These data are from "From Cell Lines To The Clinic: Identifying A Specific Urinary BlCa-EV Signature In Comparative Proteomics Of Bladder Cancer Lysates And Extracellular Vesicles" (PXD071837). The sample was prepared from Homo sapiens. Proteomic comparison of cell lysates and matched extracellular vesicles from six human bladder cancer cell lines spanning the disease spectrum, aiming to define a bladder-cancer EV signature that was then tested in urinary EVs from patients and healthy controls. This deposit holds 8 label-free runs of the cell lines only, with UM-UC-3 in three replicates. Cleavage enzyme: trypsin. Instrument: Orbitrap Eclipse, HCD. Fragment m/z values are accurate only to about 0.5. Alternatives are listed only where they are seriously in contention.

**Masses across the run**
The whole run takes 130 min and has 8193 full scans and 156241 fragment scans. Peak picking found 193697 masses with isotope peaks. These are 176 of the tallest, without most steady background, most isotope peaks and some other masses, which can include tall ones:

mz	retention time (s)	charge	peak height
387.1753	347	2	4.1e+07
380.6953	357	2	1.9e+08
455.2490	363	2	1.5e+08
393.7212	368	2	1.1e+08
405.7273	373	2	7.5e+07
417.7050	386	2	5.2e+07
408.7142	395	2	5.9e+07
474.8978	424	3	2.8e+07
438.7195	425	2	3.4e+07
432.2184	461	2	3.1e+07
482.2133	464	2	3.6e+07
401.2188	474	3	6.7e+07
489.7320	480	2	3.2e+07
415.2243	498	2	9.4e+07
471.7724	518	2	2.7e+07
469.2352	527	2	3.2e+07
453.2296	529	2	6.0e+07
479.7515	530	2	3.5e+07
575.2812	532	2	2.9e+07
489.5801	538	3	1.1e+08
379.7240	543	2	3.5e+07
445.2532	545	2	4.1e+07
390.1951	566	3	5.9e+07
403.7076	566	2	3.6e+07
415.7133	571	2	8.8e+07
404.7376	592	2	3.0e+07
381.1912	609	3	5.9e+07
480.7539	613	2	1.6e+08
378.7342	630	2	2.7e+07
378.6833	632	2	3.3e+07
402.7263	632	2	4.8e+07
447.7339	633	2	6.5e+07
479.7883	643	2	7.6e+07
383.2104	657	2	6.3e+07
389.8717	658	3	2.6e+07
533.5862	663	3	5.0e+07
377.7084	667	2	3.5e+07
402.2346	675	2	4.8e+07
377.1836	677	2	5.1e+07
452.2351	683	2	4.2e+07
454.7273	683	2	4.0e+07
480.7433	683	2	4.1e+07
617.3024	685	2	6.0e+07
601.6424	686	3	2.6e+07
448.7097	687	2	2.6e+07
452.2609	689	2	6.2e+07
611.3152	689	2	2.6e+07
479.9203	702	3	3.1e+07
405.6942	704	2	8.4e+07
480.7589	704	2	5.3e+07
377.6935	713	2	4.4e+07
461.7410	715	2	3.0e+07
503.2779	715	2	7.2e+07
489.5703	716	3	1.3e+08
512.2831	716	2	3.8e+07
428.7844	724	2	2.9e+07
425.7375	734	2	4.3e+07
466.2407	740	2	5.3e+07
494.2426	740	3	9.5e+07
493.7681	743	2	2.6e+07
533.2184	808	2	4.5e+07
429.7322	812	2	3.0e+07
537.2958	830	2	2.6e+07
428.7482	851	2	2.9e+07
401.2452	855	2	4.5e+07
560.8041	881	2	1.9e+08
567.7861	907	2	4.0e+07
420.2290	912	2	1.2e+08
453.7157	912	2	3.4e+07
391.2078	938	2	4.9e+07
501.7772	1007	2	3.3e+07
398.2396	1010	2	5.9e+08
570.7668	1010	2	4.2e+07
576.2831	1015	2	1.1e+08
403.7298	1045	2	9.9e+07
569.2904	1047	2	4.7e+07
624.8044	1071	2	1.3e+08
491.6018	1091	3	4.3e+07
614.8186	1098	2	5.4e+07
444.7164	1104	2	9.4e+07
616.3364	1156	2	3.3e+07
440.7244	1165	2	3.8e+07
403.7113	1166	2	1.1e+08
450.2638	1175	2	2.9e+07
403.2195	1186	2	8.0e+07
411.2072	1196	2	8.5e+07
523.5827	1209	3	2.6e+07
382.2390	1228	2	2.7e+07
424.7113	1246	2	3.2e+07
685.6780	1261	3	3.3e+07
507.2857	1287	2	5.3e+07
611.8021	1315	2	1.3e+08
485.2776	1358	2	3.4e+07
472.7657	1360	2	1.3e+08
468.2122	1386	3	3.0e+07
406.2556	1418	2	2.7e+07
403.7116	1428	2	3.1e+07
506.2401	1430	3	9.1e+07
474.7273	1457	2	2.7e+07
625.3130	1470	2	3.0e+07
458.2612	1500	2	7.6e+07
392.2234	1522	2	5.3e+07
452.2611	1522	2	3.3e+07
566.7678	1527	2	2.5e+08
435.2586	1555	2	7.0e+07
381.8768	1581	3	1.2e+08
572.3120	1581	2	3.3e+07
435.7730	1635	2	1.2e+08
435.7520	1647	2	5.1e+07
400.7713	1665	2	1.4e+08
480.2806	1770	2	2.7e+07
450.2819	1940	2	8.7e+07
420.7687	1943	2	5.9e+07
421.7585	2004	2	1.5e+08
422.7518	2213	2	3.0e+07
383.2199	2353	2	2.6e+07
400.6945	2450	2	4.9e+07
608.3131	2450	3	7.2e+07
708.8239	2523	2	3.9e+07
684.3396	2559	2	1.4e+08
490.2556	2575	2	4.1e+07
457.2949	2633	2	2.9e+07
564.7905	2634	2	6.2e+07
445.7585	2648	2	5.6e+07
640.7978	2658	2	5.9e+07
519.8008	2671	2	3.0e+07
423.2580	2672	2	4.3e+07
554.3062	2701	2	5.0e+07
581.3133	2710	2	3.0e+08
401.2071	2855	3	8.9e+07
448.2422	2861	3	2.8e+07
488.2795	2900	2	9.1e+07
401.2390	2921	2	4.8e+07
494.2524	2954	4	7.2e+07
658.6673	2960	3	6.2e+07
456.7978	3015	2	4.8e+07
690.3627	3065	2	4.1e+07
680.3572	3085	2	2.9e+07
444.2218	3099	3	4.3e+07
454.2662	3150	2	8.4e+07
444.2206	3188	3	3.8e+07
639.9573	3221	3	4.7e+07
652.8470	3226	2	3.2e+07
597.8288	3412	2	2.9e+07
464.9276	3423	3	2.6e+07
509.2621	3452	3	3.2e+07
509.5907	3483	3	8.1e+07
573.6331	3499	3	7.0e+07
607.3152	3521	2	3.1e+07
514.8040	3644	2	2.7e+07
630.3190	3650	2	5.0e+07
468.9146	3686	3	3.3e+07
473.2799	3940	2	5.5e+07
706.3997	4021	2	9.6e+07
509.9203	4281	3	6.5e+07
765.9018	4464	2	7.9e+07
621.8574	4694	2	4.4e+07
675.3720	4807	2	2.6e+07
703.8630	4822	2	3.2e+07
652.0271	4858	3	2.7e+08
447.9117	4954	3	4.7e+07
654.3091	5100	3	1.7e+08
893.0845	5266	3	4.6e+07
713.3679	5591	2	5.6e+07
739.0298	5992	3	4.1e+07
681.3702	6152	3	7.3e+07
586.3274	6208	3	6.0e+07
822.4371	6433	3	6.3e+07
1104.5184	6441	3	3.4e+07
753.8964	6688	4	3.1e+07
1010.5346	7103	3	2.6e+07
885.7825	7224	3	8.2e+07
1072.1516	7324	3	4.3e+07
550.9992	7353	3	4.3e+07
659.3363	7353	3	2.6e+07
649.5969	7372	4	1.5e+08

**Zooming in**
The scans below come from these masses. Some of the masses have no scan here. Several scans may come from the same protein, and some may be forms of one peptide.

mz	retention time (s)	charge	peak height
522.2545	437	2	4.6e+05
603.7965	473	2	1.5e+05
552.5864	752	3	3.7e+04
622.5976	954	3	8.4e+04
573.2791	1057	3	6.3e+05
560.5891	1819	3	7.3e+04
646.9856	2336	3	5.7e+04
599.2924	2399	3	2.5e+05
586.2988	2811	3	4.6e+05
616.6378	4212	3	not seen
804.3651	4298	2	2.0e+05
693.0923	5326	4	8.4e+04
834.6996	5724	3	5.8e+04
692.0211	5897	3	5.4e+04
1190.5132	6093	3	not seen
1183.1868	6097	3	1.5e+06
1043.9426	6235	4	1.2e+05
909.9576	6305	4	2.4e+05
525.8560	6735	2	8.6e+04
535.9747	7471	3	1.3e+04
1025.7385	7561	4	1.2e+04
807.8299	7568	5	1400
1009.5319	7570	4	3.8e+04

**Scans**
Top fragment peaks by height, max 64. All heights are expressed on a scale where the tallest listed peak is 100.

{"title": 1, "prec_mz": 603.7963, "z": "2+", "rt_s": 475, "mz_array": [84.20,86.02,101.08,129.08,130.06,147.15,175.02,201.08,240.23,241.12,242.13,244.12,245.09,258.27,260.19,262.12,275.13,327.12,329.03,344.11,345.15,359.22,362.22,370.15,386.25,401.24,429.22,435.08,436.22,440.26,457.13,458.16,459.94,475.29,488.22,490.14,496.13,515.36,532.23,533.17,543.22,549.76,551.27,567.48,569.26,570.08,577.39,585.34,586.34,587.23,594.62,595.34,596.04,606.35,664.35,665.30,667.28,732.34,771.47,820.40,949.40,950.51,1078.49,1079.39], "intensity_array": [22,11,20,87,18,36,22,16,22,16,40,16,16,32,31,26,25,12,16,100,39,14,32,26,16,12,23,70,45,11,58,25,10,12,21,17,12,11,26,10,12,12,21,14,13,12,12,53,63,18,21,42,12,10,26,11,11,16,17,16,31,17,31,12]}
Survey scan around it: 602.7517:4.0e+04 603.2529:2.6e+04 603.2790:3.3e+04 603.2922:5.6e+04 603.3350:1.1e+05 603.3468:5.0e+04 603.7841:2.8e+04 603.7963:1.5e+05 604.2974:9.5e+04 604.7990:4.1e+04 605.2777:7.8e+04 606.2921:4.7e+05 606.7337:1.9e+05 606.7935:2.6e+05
Peaks accounted for: y1-H2O at 129.08 | y4 at 436.22 | y1 at 147.15 | b2 at 258.27 | y10 at 1078.49 | y9 at 949.40 | y6 at 664.35 | y2 at 262.12 | b3-NH3 at 370.15 | b2-H2O at 240.23 | y5 at 551.27 | a1 at 101.08 | y9+i at 950.51 | b7 at 771.47 | y2-H2O at 244.12 | b7^2 at 386.25 | y8 at 820.40 | a3 at 359.22 | y10+i at 1079.39 | y9^2 at 475.29 | b5 at 543.22 | y6+i at 665.30 | immonium L/I at 86.02
Assignment: KEEGVIDSSDK 99%

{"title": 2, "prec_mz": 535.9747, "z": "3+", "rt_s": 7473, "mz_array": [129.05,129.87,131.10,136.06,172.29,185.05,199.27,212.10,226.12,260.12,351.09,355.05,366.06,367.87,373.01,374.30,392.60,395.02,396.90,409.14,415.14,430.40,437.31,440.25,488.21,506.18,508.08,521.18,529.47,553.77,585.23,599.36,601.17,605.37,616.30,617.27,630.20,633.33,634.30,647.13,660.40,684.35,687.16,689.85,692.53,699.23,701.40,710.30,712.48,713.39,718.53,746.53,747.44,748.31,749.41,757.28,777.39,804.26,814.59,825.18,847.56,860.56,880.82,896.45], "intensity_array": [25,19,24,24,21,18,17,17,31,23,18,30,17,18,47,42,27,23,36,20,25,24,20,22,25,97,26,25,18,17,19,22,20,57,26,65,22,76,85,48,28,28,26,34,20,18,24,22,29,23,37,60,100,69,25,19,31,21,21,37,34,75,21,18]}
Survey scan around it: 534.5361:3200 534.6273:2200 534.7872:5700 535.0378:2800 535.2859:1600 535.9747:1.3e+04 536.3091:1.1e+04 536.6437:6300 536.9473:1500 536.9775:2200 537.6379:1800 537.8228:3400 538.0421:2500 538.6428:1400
Peaks accounted for: y6 at 747.44 | y4 at 506.18 | y5 at 634.30 | b5 at 633.33 | y7 at 860.56 | y10^2 at 617.27 | b6 at 746.53 | b5-NH3 or y5-H2O at 616.30 | y1-H2O at 129.05 | y4-H2O at 488.21 | b7^2 at 430.40 | y2 at 260.12
Assignment: FPQFILLLQDMLK 99%

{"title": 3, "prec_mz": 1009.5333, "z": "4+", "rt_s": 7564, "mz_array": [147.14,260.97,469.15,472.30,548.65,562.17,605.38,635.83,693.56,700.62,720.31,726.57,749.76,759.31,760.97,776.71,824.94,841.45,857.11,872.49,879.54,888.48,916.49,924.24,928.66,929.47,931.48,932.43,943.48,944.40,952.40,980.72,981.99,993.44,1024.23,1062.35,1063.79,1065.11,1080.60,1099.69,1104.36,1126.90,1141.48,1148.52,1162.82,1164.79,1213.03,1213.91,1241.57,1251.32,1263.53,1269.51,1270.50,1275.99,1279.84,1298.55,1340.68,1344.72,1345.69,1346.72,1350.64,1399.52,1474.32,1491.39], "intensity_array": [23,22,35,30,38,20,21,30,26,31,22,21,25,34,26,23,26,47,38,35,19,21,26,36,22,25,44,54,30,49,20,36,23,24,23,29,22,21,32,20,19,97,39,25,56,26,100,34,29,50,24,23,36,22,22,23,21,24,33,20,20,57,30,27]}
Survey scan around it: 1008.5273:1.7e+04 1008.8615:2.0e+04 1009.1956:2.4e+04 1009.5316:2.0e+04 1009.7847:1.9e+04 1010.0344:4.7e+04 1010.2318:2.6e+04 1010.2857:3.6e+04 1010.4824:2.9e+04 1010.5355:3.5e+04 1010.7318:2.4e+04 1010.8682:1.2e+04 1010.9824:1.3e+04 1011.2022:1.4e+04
Peaks accounted for: y20^2 at 1213.03 | y18^2 at 1126.90 | b12 at 1399.52 | b8 at 931.48 | b10 at 1141.48 | b15^2 at 857.11 | b11 at 1270.50 | y16^2 at 980.72 | b12^2 at 700.62 | b11^2 at 635.83 | y17^2 at 1062.35 | b13^2 at 749.76 | y1 at 147.14 | y21^2 at 1269.51 | b27^3 at 1063.79 | b6 or y5 at 605.38 | y22^3 at 879.54
Assignment: IAGILHYYPLEEVLTAEYLLEEFRPDLIEMVLDK 90%

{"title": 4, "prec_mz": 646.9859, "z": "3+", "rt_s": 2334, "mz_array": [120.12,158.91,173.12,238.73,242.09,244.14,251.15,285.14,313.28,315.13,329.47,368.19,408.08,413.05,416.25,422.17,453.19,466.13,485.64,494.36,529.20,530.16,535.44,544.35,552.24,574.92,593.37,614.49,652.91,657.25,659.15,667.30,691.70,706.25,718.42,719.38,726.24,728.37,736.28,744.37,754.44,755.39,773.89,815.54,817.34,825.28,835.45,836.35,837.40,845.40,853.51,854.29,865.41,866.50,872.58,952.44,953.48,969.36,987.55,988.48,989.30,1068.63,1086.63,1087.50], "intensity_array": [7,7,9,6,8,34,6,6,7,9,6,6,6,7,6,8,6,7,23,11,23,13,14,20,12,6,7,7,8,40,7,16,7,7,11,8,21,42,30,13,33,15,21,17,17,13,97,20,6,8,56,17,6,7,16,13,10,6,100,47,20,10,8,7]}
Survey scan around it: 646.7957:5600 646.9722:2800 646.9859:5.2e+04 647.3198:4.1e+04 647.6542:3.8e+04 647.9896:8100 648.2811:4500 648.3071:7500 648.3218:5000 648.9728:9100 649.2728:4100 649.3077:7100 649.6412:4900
Peaks accounted for: y10 at 987.55 | b8-H2O at 835.45 | b8 at 853.51 | y10+i at 988.48 | y7 at 728.37 | y6 at 657.25 | y2 at 244.14 | b7 at 754.44 | b7-H2O at 736.28 | y5 at 529.20 | b8-H2O+i at 836.35 | y8 at 815.54 | y9 at 872.58 | b6 at 667.30 | b7+i at 755.39 | b9 at 952.44 | b5 at 552.24 | y10^2 at 494.36 | y11 at 1086.63 | y11+i at 1087.50 | y12^2 at 593.37 | y6^2 at 329.47
Assignment: ELHTADSVVN[Deamidated]GSAQADVPK 99%

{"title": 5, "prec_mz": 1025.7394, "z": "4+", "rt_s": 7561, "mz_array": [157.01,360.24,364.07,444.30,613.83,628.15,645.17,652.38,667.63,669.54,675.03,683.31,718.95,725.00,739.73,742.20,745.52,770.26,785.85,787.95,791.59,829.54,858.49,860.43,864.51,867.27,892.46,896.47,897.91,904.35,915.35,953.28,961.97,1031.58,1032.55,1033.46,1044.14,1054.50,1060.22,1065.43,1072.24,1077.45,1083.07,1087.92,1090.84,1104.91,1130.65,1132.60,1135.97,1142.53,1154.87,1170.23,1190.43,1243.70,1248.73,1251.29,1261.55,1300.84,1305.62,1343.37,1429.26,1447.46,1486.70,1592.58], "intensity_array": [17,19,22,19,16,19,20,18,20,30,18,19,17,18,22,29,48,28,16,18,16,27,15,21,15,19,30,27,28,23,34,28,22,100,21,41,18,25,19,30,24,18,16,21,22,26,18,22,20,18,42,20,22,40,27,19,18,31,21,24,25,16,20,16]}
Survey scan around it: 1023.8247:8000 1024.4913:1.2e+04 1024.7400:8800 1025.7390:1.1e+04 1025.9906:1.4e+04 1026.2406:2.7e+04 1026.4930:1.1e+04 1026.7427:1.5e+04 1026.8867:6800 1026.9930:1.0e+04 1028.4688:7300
Peaks accounted for: y8 at 1031.58 | y10 at 1243.70 | b8 at 915.35 | b24^2 at 1300.84 | y5 at 669.54 | b26^3 at 953.28 | y18^2 at 1054.50 | b26^2 at 1429.26 | y8+i at 1032.55 | b12^2 at 683.31 | b23^2 at 1251.29 | y5-NH3 at 652.38 | y9 at 1130.65 | b29^2 at 1592.58
Assignment: GGEQEEERFDGMLLAMAQQHEGGVQELVNTFFSFLR 90%

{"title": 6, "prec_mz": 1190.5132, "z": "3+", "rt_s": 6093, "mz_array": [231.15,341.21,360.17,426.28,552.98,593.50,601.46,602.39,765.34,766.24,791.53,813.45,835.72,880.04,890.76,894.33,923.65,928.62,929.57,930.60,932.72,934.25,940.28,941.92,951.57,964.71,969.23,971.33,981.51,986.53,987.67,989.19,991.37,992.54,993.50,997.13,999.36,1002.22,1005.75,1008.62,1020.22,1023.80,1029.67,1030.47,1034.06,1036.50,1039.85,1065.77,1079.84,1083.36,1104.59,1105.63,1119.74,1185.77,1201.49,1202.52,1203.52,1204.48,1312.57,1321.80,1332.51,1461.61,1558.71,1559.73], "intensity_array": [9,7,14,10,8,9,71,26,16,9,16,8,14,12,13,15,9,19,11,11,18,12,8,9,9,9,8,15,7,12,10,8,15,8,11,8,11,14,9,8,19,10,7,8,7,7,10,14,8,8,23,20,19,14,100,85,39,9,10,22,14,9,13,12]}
Peaks accounted for: y11 at 1201.49 | y11+i at 1202.52 | y11^2 at 601.46 | y10 at 1104.59 | y25^2 at 1321.80 | y10+i at 1105.63 | b9 at 928.62 | b22^2 at 1119.74 | y7 at 765.34 | y8 at 894.33 | y12 at 1332.51 | b18^2 at 890.76 | y29^2 at 1558.71 | b9+i at 929.57 | a5 at 426.28 | b13 at 1312.57 | y7+i at 766.24 | y5 at 593.50 | y13 at 1461.61 | b8 at 813.45 | b19^2 at 940.28 | y10^2 at 552.98 | b4 at 341.21 | b20-H2O^2 at 981.51
Assignment: LGLGIDEDDPTADDTSAAVTEEMPPLEGDDDTSR + a sodium ion in place of a proton (+21.982 Da) (site open) 40%

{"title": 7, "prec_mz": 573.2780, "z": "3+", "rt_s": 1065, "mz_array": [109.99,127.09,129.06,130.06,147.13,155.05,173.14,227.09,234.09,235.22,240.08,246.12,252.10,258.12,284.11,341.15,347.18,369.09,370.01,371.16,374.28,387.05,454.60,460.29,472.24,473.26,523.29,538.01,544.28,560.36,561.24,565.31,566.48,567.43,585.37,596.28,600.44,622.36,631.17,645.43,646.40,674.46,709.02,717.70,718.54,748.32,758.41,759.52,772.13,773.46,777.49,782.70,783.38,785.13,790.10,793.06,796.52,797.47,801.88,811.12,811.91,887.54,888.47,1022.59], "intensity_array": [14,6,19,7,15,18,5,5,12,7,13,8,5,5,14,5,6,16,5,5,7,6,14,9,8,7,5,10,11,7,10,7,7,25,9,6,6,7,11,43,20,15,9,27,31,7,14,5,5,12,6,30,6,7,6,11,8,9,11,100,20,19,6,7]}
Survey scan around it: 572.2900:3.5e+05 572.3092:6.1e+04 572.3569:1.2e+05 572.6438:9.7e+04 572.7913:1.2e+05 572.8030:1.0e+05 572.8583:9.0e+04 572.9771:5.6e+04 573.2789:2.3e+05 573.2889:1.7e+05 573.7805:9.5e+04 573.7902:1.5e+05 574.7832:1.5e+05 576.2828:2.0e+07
Peaks accounted for: y16^2 at 811.12 | y15^2 at 782.70 | y14^2 at 717.70 | precursor-H2O^3 at 567.43 | y1-H2O at 129.06 | b2 at 155.05 | y1 at 147.13 | y13^2 at 674.46 | b3 at 284.11 | y15-H2O^2 at 773.46 | y2 at 234.09 | y16-H2O^2 at 801.88 | y12^2 at 631.17 | y10^2 at 538.01 | y14-H2O^2 at 709.02 | y4-H2O at 374.28 | y7 at 748.32 | a2 at 127.09 | y5 at 523.29
Assignment: PGESSGEGLRPQMASSK 99%

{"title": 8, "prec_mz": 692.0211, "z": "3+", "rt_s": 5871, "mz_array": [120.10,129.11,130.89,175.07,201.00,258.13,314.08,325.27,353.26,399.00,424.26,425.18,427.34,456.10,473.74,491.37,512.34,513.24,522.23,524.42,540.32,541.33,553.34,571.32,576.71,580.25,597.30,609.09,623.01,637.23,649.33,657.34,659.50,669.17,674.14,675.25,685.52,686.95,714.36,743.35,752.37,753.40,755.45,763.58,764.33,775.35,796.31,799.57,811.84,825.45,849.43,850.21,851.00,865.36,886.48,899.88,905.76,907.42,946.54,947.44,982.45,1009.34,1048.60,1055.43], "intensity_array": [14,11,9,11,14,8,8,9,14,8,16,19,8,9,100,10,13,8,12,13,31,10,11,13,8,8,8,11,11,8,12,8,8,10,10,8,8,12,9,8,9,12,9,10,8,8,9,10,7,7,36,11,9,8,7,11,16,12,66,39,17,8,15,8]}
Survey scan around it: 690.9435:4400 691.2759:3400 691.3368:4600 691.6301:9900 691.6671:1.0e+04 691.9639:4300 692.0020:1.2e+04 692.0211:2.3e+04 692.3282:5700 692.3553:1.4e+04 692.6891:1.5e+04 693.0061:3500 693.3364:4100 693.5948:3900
Peaks accounted for: y8^2 at 473.74 | y8 at 946.54 | y8+i at 947.44 | y7 at 849.43 | b4-NH3 or y7^2 at 425.18 | b4-H2O at 424.26 | immonium F at 120.10 | b3-H2O at 353.26 | y9^2 at 524.42 | b5 at 571.32 | b5-H2O at 553.34 | y1 at 175.07 | b17^2 or y17-H2O^2 at 899.88 | b7 at 755.45 | y6 at 752.37 | b2 at 258.13 | b10-H2O at 1009.34 | b8-NH3 at 825.45
Assignment: EQLAELASGQTPPESFLTR 99%

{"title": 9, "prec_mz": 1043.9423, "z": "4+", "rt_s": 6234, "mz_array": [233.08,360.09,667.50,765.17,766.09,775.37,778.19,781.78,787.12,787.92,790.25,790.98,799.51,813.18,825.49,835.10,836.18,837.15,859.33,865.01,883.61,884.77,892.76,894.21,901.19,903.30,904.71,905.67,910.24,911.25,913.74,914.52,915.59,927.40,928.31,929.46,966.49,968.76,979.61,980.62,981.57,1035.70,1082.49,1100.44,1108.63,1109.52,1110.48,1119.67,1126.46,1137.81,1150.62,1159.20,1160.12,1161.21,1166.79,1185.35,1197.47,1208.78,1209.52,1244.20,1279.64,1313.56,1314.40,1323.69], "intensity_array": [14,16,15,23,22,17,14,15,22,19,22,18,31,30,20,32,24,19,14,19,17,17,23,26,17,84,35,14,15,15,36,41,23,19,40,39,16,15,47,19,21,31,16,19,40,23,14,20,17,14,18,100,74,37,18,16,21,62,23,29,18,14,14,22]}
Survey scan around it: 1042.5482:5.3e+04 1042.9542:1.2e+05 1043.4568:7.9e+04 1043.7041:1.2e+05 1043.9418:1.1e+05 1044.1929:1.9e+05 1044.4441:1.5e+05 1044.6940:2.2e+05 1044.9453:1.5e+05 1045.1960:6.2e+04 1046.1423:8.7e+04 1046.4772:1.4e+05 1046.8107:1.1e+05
Peaks accounted for: y20^2 at 1159.20 | y21^2 at 1208.78 | b20^2 at 979.61 | y19^2 or b22^2 at 1108.63 | b9 at 928.31 | b8 at 813.18 | y22^2 at 1244.20 | b12 at 1197.47 | y23^2 at 1279.64 | b11 at 1126.46 | y8 at 966.49 | y2 at 233.08 | y6 at 778.19
Assignment: LGLGIDEDDPTADDTSAAVTEEMPPLEGDDDTSRMEEVD with a sodium ion in place of a proton (+21.982 Da); the site is not settled 40%

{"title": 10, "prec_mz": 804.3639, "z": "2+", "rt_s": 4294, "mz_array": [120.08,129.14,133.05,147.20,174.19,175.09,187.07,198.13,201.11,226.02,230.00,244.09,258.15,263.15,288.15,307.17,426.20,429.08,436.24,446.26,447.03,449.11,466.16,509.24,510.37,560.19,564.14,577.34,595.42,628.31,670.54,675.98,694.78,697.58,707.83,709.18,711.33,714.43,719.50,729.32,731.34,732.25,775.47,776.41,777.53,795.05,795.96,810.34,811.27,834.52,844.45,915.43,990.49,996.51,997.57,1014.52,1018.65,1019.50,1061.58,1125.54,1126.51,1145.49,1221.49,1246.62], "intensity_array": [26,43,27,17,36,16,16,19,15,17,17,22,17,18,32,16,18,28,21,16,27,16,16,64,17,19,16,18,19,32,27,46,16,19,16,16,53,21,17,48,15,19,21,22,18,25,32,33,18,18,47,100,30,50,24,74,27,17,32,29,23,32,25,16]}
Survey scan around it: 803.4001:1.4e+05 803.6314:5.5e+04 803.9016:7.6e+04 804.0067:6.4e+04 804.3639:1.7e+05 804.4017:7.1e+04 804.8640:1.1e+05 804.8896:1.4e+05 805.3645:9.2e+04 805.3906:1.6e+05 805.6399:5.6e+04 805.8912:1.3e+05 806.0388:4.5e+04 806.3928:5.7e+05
Peaks accounted for: y5 at 711.33 | y7 at 996.51 | y10^2 at 675.98 | y1-H2O at 129.14 | y6 at 810.34 | y8 at 1125.54 | immonium F at 120.08 | y7+i at 997.57 | y8+i at 1126.51 | y3 at 436.24 | y6+i at 811.27 | a3 at 230.00 | y1 at 147.20 | b3 at 258.15 | y2 at 307.17 | y4 at 564.14 | b5-NH3 at 466.16 | b2 at 201.11
Assignment: AEGPQEWVFQEC[Carbamidomethyl]K 99%

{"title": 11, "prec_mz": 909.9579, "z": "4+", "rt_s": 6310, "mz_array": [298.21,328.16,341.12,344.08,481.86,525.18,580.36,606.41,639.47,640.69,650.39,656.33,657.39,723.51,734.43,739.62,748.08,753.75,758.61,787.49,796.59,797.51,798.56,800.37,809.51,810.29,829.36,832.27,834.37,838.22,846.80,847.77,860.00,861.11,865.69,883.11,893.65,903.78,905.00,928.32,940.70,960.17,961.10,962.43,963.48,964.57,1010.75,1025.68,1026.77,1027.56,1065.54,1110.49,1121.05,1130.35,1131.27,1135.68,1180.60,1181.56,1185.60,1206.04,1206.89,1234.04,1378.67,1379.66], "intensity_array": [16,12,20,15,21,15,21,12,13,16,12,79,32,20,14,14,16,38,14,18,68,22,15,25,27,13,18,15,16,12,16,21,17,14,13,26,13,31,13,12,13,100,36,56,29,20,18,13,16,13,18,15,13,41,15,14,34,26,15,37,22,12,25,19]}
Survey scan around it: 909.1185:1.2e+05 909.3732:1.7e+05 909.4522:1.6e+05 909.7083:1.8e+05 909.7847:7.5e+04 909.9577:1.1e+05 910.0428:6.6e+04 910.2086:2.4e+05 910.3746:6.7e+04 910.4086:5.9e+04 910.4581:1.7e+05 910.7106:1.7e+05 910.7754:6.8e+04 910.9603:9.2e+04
Peaks accounted for: y18^2 at 960.17 | b6 at 656.33 | y15^2 at 796.59 | y28^3 at 962.43 | y22^2 at 1130.35 | y22^3 at 753.75 | b11 or y23^2 at 1180.60 | b6+i at 657.39 | b16^2 at 809.51 | b13 at 1378.67 | b3 at 341.12 | b13+i at 1379.66 | y19^2 at 1010.75 | y7 at 829.36 | b10 at 1065.54 | b17^2 at 860.00 | y18^3 at 640.69 | y11 at 1185.60 | b12^2 at 639.47 | y9 at 1027.56 | y8 at 928.32
Assignment: RSPLSDPPSQDPTPAATPETPPVISAVVHATDEEK 99%

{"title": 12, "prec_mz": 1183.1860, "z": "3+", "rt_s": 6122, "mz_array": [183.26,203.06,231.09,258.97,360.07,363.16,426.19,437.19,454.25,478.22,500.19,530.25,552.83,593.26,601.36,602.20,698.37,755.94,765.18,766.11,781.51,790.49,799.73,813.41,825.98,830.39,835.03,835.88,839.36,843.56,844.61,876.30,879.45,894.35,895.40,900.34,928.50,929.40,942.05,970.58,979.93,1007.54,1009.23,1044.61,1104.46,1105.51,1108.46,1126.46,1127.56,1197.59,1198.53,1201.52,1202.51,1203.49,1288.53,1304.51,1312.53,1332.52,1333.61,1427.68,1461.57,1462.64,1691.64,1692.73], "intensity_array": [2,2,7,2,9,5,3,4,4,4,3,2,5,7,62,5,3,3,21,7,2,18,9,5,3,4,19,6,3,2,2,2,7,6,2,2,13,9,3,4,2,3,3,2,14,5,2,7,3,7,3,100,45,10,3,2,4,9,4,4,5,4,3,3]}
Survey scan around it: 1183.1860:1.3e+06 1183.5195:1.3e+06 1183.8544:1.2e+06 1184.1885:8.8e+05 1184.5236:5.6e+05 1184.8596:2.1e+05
Peaks accounted for: y11 at 1201.52 | y11^2 at 601.36 | y11+i at 1202.51 | y7 at 765.18 | b17-H2O^2 at 835.03 | y10 at 1104.46 | b9 at 928.50 | y12 at 1332.52 | b9+i at 929.40 | b18^2 at 879.45 | y7+i at 766.11 | b11 at 1126.46 | y5 at 593.26 | b12 at 1197.59 | y8 at 894.35 | y3 at 363.16 | b8 at 813.41 | y10^2 at 552.83 | y10+i at 1105.51 | y13 at 1461.57 | b14 at 1427.68 | y4 at 478.22 | y12+i at 1333.61 | b5 at 454.25 | y13+i at 1462.64 | b13 at 1312.53 | b20-H2O^2 at 970.58 | b12+i at 1198.53 | y15+i at 1692.73 | b11+i at 1127.56 | b7 at 698.37 | y15 at 1691.64 | y8+i at 895.40 | y8-H2O at 876.30
Assignment: LGLGIDEDDPTADDTSAAVTEEMPPLEGDDDTSR 99%

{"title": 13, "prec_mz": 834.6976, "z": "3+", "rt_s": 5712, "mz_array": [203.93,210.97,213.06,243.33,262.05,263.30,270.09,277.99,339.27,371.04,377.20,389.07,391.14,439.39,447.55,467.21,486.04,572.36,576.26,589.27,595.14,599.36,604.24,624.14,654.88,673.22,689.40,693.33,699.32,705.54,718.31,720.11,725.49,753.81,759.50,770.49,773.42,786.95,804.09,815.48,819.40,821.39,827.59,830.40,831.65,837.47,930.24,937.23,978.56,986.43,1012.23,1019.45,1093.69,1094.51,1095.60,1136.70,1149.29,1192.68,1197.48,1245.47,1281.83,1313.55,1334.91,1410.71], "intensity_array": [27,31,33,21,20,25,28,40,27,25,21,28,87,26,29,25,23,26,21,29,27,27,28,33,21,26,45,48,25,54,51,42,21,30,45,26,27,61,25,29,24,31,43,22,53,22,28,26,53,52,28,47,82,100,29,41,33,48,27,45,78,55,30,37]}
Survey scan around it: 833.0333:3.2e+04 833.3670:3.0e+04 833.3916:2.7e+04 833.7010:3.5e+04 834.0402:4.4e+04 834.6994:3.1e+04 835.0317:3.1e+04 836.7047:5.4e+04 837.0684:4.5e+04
Peaks accounted for: y3 at 391.14 | b9 at 1093.69 | y12^2 at 705.54 | b7 at 831.65 | b8 at 978.56 | y7 at 821.39 | b3 at 339.27 | y10^2 at 599.36 | y10 at 1197.48 | a4 at 439.39 | b4 at 467.21 | b6-H2O at 699.32
Assignment: LPQQSYNFDPDTC[Carbamidomethyl]DESVDPFK 90%

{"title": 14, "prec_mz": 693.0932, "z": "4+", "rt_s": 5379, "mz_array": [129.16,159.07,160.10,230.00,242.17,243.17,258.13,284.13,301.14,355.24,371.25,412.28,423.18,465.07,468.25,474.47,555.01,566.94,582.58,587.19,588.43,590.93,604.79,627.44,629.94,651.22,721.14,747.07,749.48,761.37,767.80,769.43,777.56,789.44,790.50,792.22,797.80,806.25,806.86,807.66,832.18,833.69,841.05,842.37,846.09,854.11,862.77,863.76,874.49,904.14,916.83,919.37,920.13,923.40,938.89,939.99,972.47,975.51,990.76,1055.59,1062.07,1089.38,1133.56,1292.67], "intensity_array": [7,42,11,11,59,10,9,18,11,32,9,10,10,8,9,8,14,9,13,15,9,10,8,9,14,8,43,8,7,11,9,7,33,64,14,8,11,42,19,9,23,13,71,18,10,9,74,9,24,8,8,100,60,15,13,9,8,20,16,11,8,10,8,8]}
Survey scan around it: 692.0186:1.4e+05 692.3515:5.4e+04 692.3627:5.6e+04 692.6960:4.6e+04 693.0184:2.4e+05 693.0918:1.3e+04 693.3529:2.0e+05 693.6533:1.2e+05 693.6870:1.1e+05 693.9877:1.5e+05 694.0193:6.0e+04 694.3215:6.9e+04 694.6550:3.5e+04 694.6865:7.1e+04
Peaks accounted for: b5^2 at 242.17 | immonium W at 159.07 | b4 at 355.24 | a3 at 230.00 | y10^2 at 590.93 | b3 at 258.13 | b11^2 or y5-NH3 at 651.22 | y1-H2O at 129.16 | y6-H2O at 749.48
Assignment: AEGPQEWVFQEC[Carbamidomethyl]KDLNAVAFRFK 45% / MRGETTLWNPGC[Carbamidomethyl]DHAGIATQVVVEK 10%

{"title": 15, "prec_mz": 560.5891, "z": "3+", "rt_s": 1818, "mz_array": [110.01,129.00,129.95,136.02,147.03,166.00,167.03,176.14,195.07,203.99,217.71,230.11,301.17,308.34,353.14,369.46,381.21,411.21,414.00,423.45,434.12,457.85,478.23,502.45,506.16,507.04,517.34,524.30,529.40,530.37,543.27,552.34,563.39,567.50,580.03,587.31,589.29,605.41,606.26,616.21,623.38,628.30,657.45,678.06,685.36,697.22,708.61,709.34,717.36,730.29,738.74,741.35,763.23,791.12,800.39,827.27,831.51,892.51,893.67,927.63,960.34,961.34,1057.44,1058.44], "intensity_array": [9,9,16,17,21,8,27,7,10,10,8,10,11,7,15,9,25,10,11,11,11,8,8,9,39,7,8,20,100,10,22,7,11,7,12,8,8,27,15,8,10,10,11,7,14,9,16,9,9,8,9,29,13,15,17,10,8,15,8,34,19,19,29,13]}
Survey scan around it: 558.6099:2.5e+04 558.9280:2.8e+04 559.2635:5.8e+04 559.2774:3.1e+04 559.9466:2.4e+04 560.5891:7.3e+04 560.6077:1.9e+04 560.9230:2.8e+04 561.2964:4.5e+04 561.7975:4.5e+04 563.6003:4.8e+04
Peaks accounted for: y9^2 at 529.40 | b5-H2O at 506.16 | y9 at 1057.44 | b6-H2O at 605.41 | y3 at 381.21 | y1 at 147.03 | b5 at 524.30 | y8 at 960.34 | y7 at 800.39 | immonium Y at 136.02 | y6 at 685.36 | y9+i at 1058.44 | y5 at 628.30 | b6 at 623.38 | b5-H2O+i at 507.04
Assignment: HTLATVPC[Carbamidomethyl]DGC[Carbamidomethyl]SYAK 99%

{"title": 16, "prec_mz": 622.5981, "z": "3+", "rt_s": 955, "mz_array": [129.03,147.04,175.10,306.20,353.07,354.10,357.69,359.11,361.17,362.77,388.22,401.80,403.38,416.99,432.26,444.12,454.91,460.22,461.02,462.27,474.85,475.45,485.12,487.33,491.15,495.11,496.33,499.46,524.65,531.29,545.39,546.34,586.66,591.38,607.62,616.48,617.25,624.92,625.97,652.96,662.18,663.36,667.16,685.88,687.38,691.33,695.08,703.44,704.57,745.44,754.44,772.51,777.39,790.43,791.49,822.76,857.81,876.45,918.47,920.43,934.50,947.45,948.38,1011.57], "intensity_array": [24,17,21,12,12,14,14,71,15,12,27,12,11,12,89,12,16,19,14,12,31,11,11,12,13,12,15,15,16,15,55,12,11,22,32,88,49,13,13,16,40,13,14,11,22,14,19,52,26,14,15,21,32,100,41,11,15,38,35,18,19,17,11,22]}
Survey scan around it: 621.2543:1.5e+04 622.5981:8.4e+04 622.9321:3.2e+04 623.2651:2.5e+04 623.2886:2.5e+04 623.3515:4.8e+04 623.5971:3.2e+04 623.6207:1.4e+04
Peaks accounted for: b4 at 432.26 | y12 at 918.47 | b12^2 at 474.85 | y1 at 175.10 | y12^2 at 460.22 | y4 at 462.27
Assignment: [Acetyl]-M[Oxidation]ANGGGGGGGSSGGGGGGGGSSLR 60%

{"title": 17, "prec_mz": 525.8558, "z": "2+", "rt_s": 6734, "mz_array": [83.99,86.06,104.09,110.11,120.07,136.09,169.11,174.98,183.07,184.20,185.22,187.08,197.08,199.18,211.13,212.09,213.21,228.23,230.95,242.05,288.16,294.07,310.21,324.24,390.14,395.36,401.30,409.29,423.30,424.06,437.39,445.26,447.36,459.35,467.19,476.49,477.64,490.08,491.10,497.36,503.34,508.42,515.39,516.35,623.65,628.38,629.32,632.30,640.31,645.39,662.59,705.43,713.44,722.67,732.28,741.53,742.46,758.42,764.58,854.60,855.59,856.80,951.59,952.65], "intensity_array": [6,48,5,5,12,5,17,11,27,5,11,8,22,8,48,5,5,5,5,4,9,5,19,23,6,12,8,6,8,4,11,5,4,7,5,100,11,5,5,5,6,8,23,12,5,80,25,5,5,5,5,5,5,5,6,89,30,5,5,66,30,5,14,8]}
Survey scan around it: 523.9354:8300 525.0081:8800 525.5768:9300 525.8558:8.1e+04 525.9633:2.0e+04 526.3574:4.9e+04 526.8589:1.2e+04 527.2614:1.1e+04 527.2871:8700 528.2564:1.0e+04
Peaks accounted for: y8^2 at 476.49 | y6 at 741.53 | y5 at 628.38 | y7 at 854.60 | immonium L/I at 86.06 | y6+i at 742.46 | y7+i at 855.59 | y5+i at 629.32 | y4 at 515.39 | b2 at 197.08 | b3 at 310.21 | a2 at 169.11 | y8 at 951.59 | y1 at 174.98 | y2 at 288.16 | y3 at 401.30 | y8+i at 952.65 | b4 at 423.30 | b6-H2O at 632.30
Assignment: VPLILNLIR 99%

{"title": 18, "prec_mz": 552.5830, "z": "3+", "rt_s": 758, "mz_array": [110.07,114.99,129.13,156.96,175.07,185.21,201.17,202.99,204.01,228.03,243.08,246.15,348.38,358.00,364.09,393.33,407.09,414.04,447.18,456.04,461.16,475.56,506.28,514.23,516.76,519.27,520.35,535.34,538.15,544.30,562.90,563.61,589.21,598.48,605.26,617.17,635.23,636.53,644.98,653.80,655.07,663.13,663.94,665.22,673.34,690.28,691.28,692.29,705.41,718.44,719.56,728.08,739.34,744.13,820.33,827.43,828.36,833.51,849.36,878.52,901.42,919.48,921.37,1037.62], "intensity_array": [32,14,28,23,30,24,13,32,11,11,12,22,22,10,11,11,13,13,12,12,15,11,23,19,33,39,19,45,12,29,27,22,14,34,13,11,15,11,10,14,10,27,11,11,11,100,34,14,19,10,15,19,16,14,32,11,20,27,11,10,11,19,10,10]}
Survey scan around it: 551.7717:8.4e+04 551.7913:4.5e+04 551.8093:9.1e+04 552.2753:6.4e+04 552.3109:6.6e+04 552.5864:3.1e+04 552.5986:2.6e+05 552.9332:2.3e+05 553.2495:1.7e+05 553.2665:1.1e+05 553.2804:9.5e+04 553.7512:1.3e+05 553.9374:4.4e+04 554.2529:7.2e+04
Peaks accounted for: y6 at 690.28 | y9^2 at 519.27 | y11^2 at 598.48 | immonium H at 110.07 | b2 at 202.99 | a2 at 175.07 | y1-H2O at 129.13 | y10^2 at 562.90 | y12^2 at 663.13 | b5-H2O at 514.23 | b4 at 461.16 | y6-NH3 at 673.34 | y7 at 827.43 | y9 at 1037.62
Assignment: SDEEASPLHPAC[Carbamidomethyl]SQK 99%

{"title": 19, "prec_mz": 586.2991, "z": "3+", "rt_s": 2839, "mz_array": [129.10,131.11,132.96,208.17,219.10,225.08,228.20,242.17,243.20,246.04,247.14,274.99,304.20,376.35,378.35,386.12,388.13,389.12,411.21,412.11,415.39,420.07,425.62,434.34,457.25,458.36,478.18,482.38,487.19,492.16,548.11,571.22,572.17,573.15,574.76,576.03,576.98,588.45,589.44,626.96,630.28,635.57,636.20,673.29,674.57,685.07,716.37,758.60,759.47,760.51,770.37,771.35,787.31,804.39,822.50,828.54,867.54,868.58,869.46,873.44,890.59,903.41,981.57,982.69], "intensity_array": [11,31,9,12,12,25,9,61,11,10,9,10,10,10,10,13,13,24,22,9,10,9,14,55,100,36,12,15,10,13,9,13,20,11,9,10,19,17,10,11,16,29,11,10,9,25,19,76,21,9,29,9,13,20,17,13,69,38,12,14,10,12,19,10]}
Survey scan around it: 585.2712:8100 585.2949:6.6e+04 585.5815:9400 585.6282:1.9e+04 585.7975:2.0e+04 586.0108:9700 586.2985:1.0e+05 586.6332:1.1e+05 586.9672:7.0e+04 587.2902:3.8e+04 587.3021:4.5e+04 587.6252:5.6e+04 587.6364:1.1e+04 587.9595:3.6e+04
Peaks accounted for: y4 at 457.25 | y14^2 at 758.60 | y8 at 867.54 | b2 at 242.17 | y8^2 at 434.34 | y8+i at 868.58 | y4+i at 458.36 | y7 at 770.37 | y12^2 at 635.57 | y13^2 at 685.07 | b2-NH3 at 225.08 | b3 at 389.12 | y5 at 572.17 | y9 at 981.57 | y15^2 at 822.50 | y10^2 at 571.22 | y1-H2O at 129.10 | y6 at 673.29 | y9+i at 982.69 | y7+i at 771.35
Assignment: IQFVGAC[Carbamidomethyl]NPPTDPGRK 99%

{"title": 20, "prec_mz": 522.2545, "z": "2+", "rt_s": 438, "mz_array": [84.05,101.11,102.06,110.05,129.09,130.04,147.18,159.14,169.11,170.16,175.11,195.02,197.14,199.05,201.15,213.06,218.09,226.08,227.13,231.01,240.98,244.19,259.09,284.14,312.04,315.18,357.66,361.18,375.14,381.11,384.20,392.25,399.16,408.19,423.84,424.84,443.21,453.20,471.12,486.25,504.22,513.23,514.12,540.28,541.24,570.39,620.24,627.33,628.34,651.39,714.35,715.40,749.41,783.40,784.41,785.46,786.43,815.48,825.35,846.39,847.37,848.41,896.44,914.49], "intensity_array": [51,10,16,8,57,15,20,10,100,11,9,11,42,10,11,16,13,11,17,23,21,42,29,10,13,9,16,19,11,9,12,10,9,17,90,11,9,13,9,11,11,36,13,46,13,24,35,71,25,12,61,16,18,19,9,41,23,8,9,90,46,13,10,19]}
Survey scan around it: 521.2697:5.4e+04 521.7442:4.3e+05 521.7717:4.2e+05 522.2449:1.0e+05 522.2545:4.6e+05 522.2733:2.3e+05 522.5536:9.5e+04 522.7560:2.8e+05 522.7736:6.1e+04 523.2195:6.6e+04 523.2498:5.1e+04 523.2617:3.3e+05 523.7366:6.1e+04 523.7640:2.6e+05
Peaks accounted for: y6 at 714.35 | y1-H2O at 129.09 | y7 at 785.46 | precursor-H2O^2 at 513.23 | b2 at 259.09 | y7+i at 786.43 | y1 at 147.18 | y8 at 914.49 | y6+i at 715.40 | a1 at 102.06 | b6-H2O at 651.39 | y3 at 375.14 | y8-H2O at 896.44 | immonium H at 110.05
Assignment: EEAHTTDLK 98%

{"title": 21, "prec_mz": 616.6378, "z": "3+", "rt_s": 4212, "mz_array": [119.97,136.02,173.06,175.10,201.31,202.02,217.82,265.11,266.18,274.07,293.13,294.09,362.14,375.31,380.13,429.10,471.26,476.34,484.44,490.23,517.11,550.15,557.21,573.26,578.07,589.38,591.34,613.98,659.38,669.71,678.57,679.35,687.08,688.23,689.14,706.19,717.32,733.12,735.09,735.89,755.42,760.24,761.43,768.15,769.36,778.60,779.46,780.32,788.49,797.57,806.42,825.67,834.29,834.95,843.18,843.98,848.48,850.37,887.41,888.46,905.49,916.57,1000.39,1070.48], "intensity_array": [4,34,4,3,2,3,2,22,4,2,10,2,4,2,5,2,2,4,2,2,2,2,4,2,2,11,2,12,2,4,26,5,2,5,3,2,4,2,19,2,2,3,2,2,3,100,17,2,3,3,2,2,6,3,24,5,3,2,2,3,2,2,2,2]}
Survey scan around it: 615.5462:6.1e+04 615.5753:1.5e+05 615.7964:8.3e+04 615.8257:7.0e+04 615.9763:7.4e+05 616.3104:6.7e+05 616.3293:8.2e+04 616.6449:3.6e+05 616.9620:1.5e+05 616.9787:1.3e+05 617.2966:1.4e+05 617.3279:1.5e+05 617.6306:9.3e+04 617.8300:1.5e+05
Peaks accounted for: immonium Y at 136.02 | y5 at 589.38 | y7 at 848.48 | y1 at 175.10 | y4 at 490.23 | b9 at 1000.39 | b8 at 887.41
Assignment: VYHSTPSDLC[Carbamidomethyl]VVDLSR 90%

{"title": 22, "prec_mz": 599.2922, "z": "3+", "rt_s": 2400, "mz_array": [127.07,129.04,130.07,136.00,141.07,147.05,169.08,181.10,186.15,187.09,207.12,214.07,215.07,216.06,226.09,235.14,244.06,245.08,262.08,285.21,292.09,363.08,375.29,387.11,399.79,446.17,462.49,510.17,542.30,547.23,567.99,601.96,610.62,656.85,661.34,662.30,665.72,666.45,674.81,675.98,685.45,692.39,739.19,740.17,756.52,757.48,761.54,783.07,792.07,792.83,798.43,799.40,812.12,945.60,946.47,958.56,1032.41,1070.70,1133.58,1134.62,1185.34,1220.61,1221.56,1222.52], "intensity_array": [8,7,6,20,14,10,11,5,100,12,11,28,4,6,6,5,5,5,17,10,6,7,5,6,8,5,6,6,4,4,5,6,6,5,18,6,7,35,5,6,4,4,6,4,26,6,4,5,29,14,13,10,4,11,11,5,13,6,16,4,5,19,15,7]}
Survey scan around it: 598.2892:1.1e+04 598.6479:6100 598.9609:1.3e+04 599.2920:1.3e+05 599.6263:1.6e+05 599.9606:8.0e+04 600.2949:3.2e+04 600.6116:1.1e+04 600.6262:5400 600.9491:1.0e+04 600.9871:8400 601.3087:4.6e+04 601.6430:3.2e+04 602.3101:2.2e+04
Peaks accounted for: a2 at 186.15 | y14^2 at 792.07 | b2 at 214.07 | y13^2 at 756.52 | immonium Y at 136.00 | y11 at 1220.61 | y6 at 661.34 | y2 at 262.08 | y10 at 1133.58 | y11+i at 1221.56 | y7 at 798.43 | y9 at 1032.41 | y8 at 945.60 | y1 at 147.05 | b3 at 285.21 | y7^2 at 399.79 | y1-H2O at 129.04 | b12^2 at 675.98 | y6+i at 662.30 | y3 at 375.29 | y4 at 446.17 | y12^2 at 674.81 | y2-H2O at 244.06 | y10+i at 1134.62 | y5 at 547.23
Assignment: NVAYQSTSFHNTALDK 99%

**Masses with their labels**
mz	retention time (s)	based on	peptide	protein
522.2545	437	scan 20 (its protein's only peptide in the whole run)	EEAHTTDLK	CTTNBP2 (rests on one peptide)
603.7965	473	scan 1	KEEGVIDSSDK	EIF5
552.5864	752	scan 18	SDEEASPLHPAC[Carbamidomethyl]SQK	PLEKHM2
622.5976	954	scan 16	[Acetyl]-M[Oxidation]ANGGGGGGGSSGGGGGGGGSSLR (uncertain)	KCNMA1, if the peptide is right
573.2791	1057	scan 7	PGESSGEGLRPQMASSK	MED1
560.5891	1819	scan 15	HTLATVPC[Carbamidomethyl]DGC[Carbamidomethyl]SYAK	SMYD4
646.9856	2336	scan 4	ELHTADSVVN[Deamidated]GSAQADVPK	KTI12
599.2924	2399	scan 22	NVAYQSTSFHNTALDK	FOCAD
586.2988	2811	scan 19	IQFVGAC[Carbamidomethyl]NPPTDPGRK	DYNC1H1
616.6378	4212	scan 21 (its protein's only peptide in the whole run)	VYHSTPSDLC[Carbamidomethyl]VVDLSR	FAAP100 (rests on one peptide)
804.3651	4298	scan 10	AEGPQEWVFQEC[Carbamidomethyl]K	IDE
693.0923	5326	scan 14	AEGPQEWVFQEC[Carbamidomethyl]KDLNAVAFRFK (only a guess)	IDE, if the peptide is right
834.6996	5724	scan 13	LPQQSYNFDPDTC[Carbamidomethyl]DESVDPFK	TACC2
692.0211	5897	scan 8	EQLAELASGQTPPESFLTR	KIF15
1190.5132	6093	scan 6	LGLGIDEDDPTADDTSAAVTEEMPPLEGDDDTSR and a sodium ion in place of a proton (+21.982 Da), position not fixed by the fragments (only a guess)	HSP90AA1, if the peptide is right
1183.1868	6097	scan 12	LGLGIDEDDPTADDTSAAVTEEMPPLEGDDDTSR	HSP90AA1
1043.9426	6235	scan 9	LGLGIDEDDPTADDTSAAVTEEMPPLEGDDDTSRMEEVD and a sodium ion in place of a proton (+21.982 Da), position not fixed by the fragments (only a guess)	HSP90AA1, if the peptide is right
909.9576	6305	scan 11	RSPLSDPPSQDPTPAATPETPPVISAVVHATDEEK	TACC2
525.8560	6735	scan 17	VPLILNLIR	MED1
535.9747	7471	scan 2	FPQFILLLQDMLK	ARHGEF10 (or a close relative)
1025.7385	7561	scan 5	GGEQEEERFDGMLLAMAQQHEGGVQELVNTFFSFLR	NUDC
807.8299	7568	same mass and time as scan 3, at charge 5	IAGILHYYPLEEVLTAEYLLEEFRPDLIEMVLDK	IDE
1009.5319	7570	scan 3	IAGILHYYPLEEVLTAEYLLEEFRPDLIEMVLDK	IDE

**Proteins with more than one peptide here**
- Scans 3 and 10: 2 peptides of Insulin-degrading enzyme (IDE, P14735). These scans cover residues 403-415 and 437-470 of its 1019 residues. Scan 14 may belong here too.
- Scans 7 and 17: 2 peptides of Mediator of RNA polymerase II transcription subunit 1 (MED1, Q15648). These scans cover residues 404-412 and 1413-1429 of its 1581 residues.
- Scans 11 and 13: 2 peptides of Transforming acidic coiled-coil-containing protein 2 (TACC2, O95359). These scans cover residues 2362-2382 and 2439-2473 of its 2948 residues.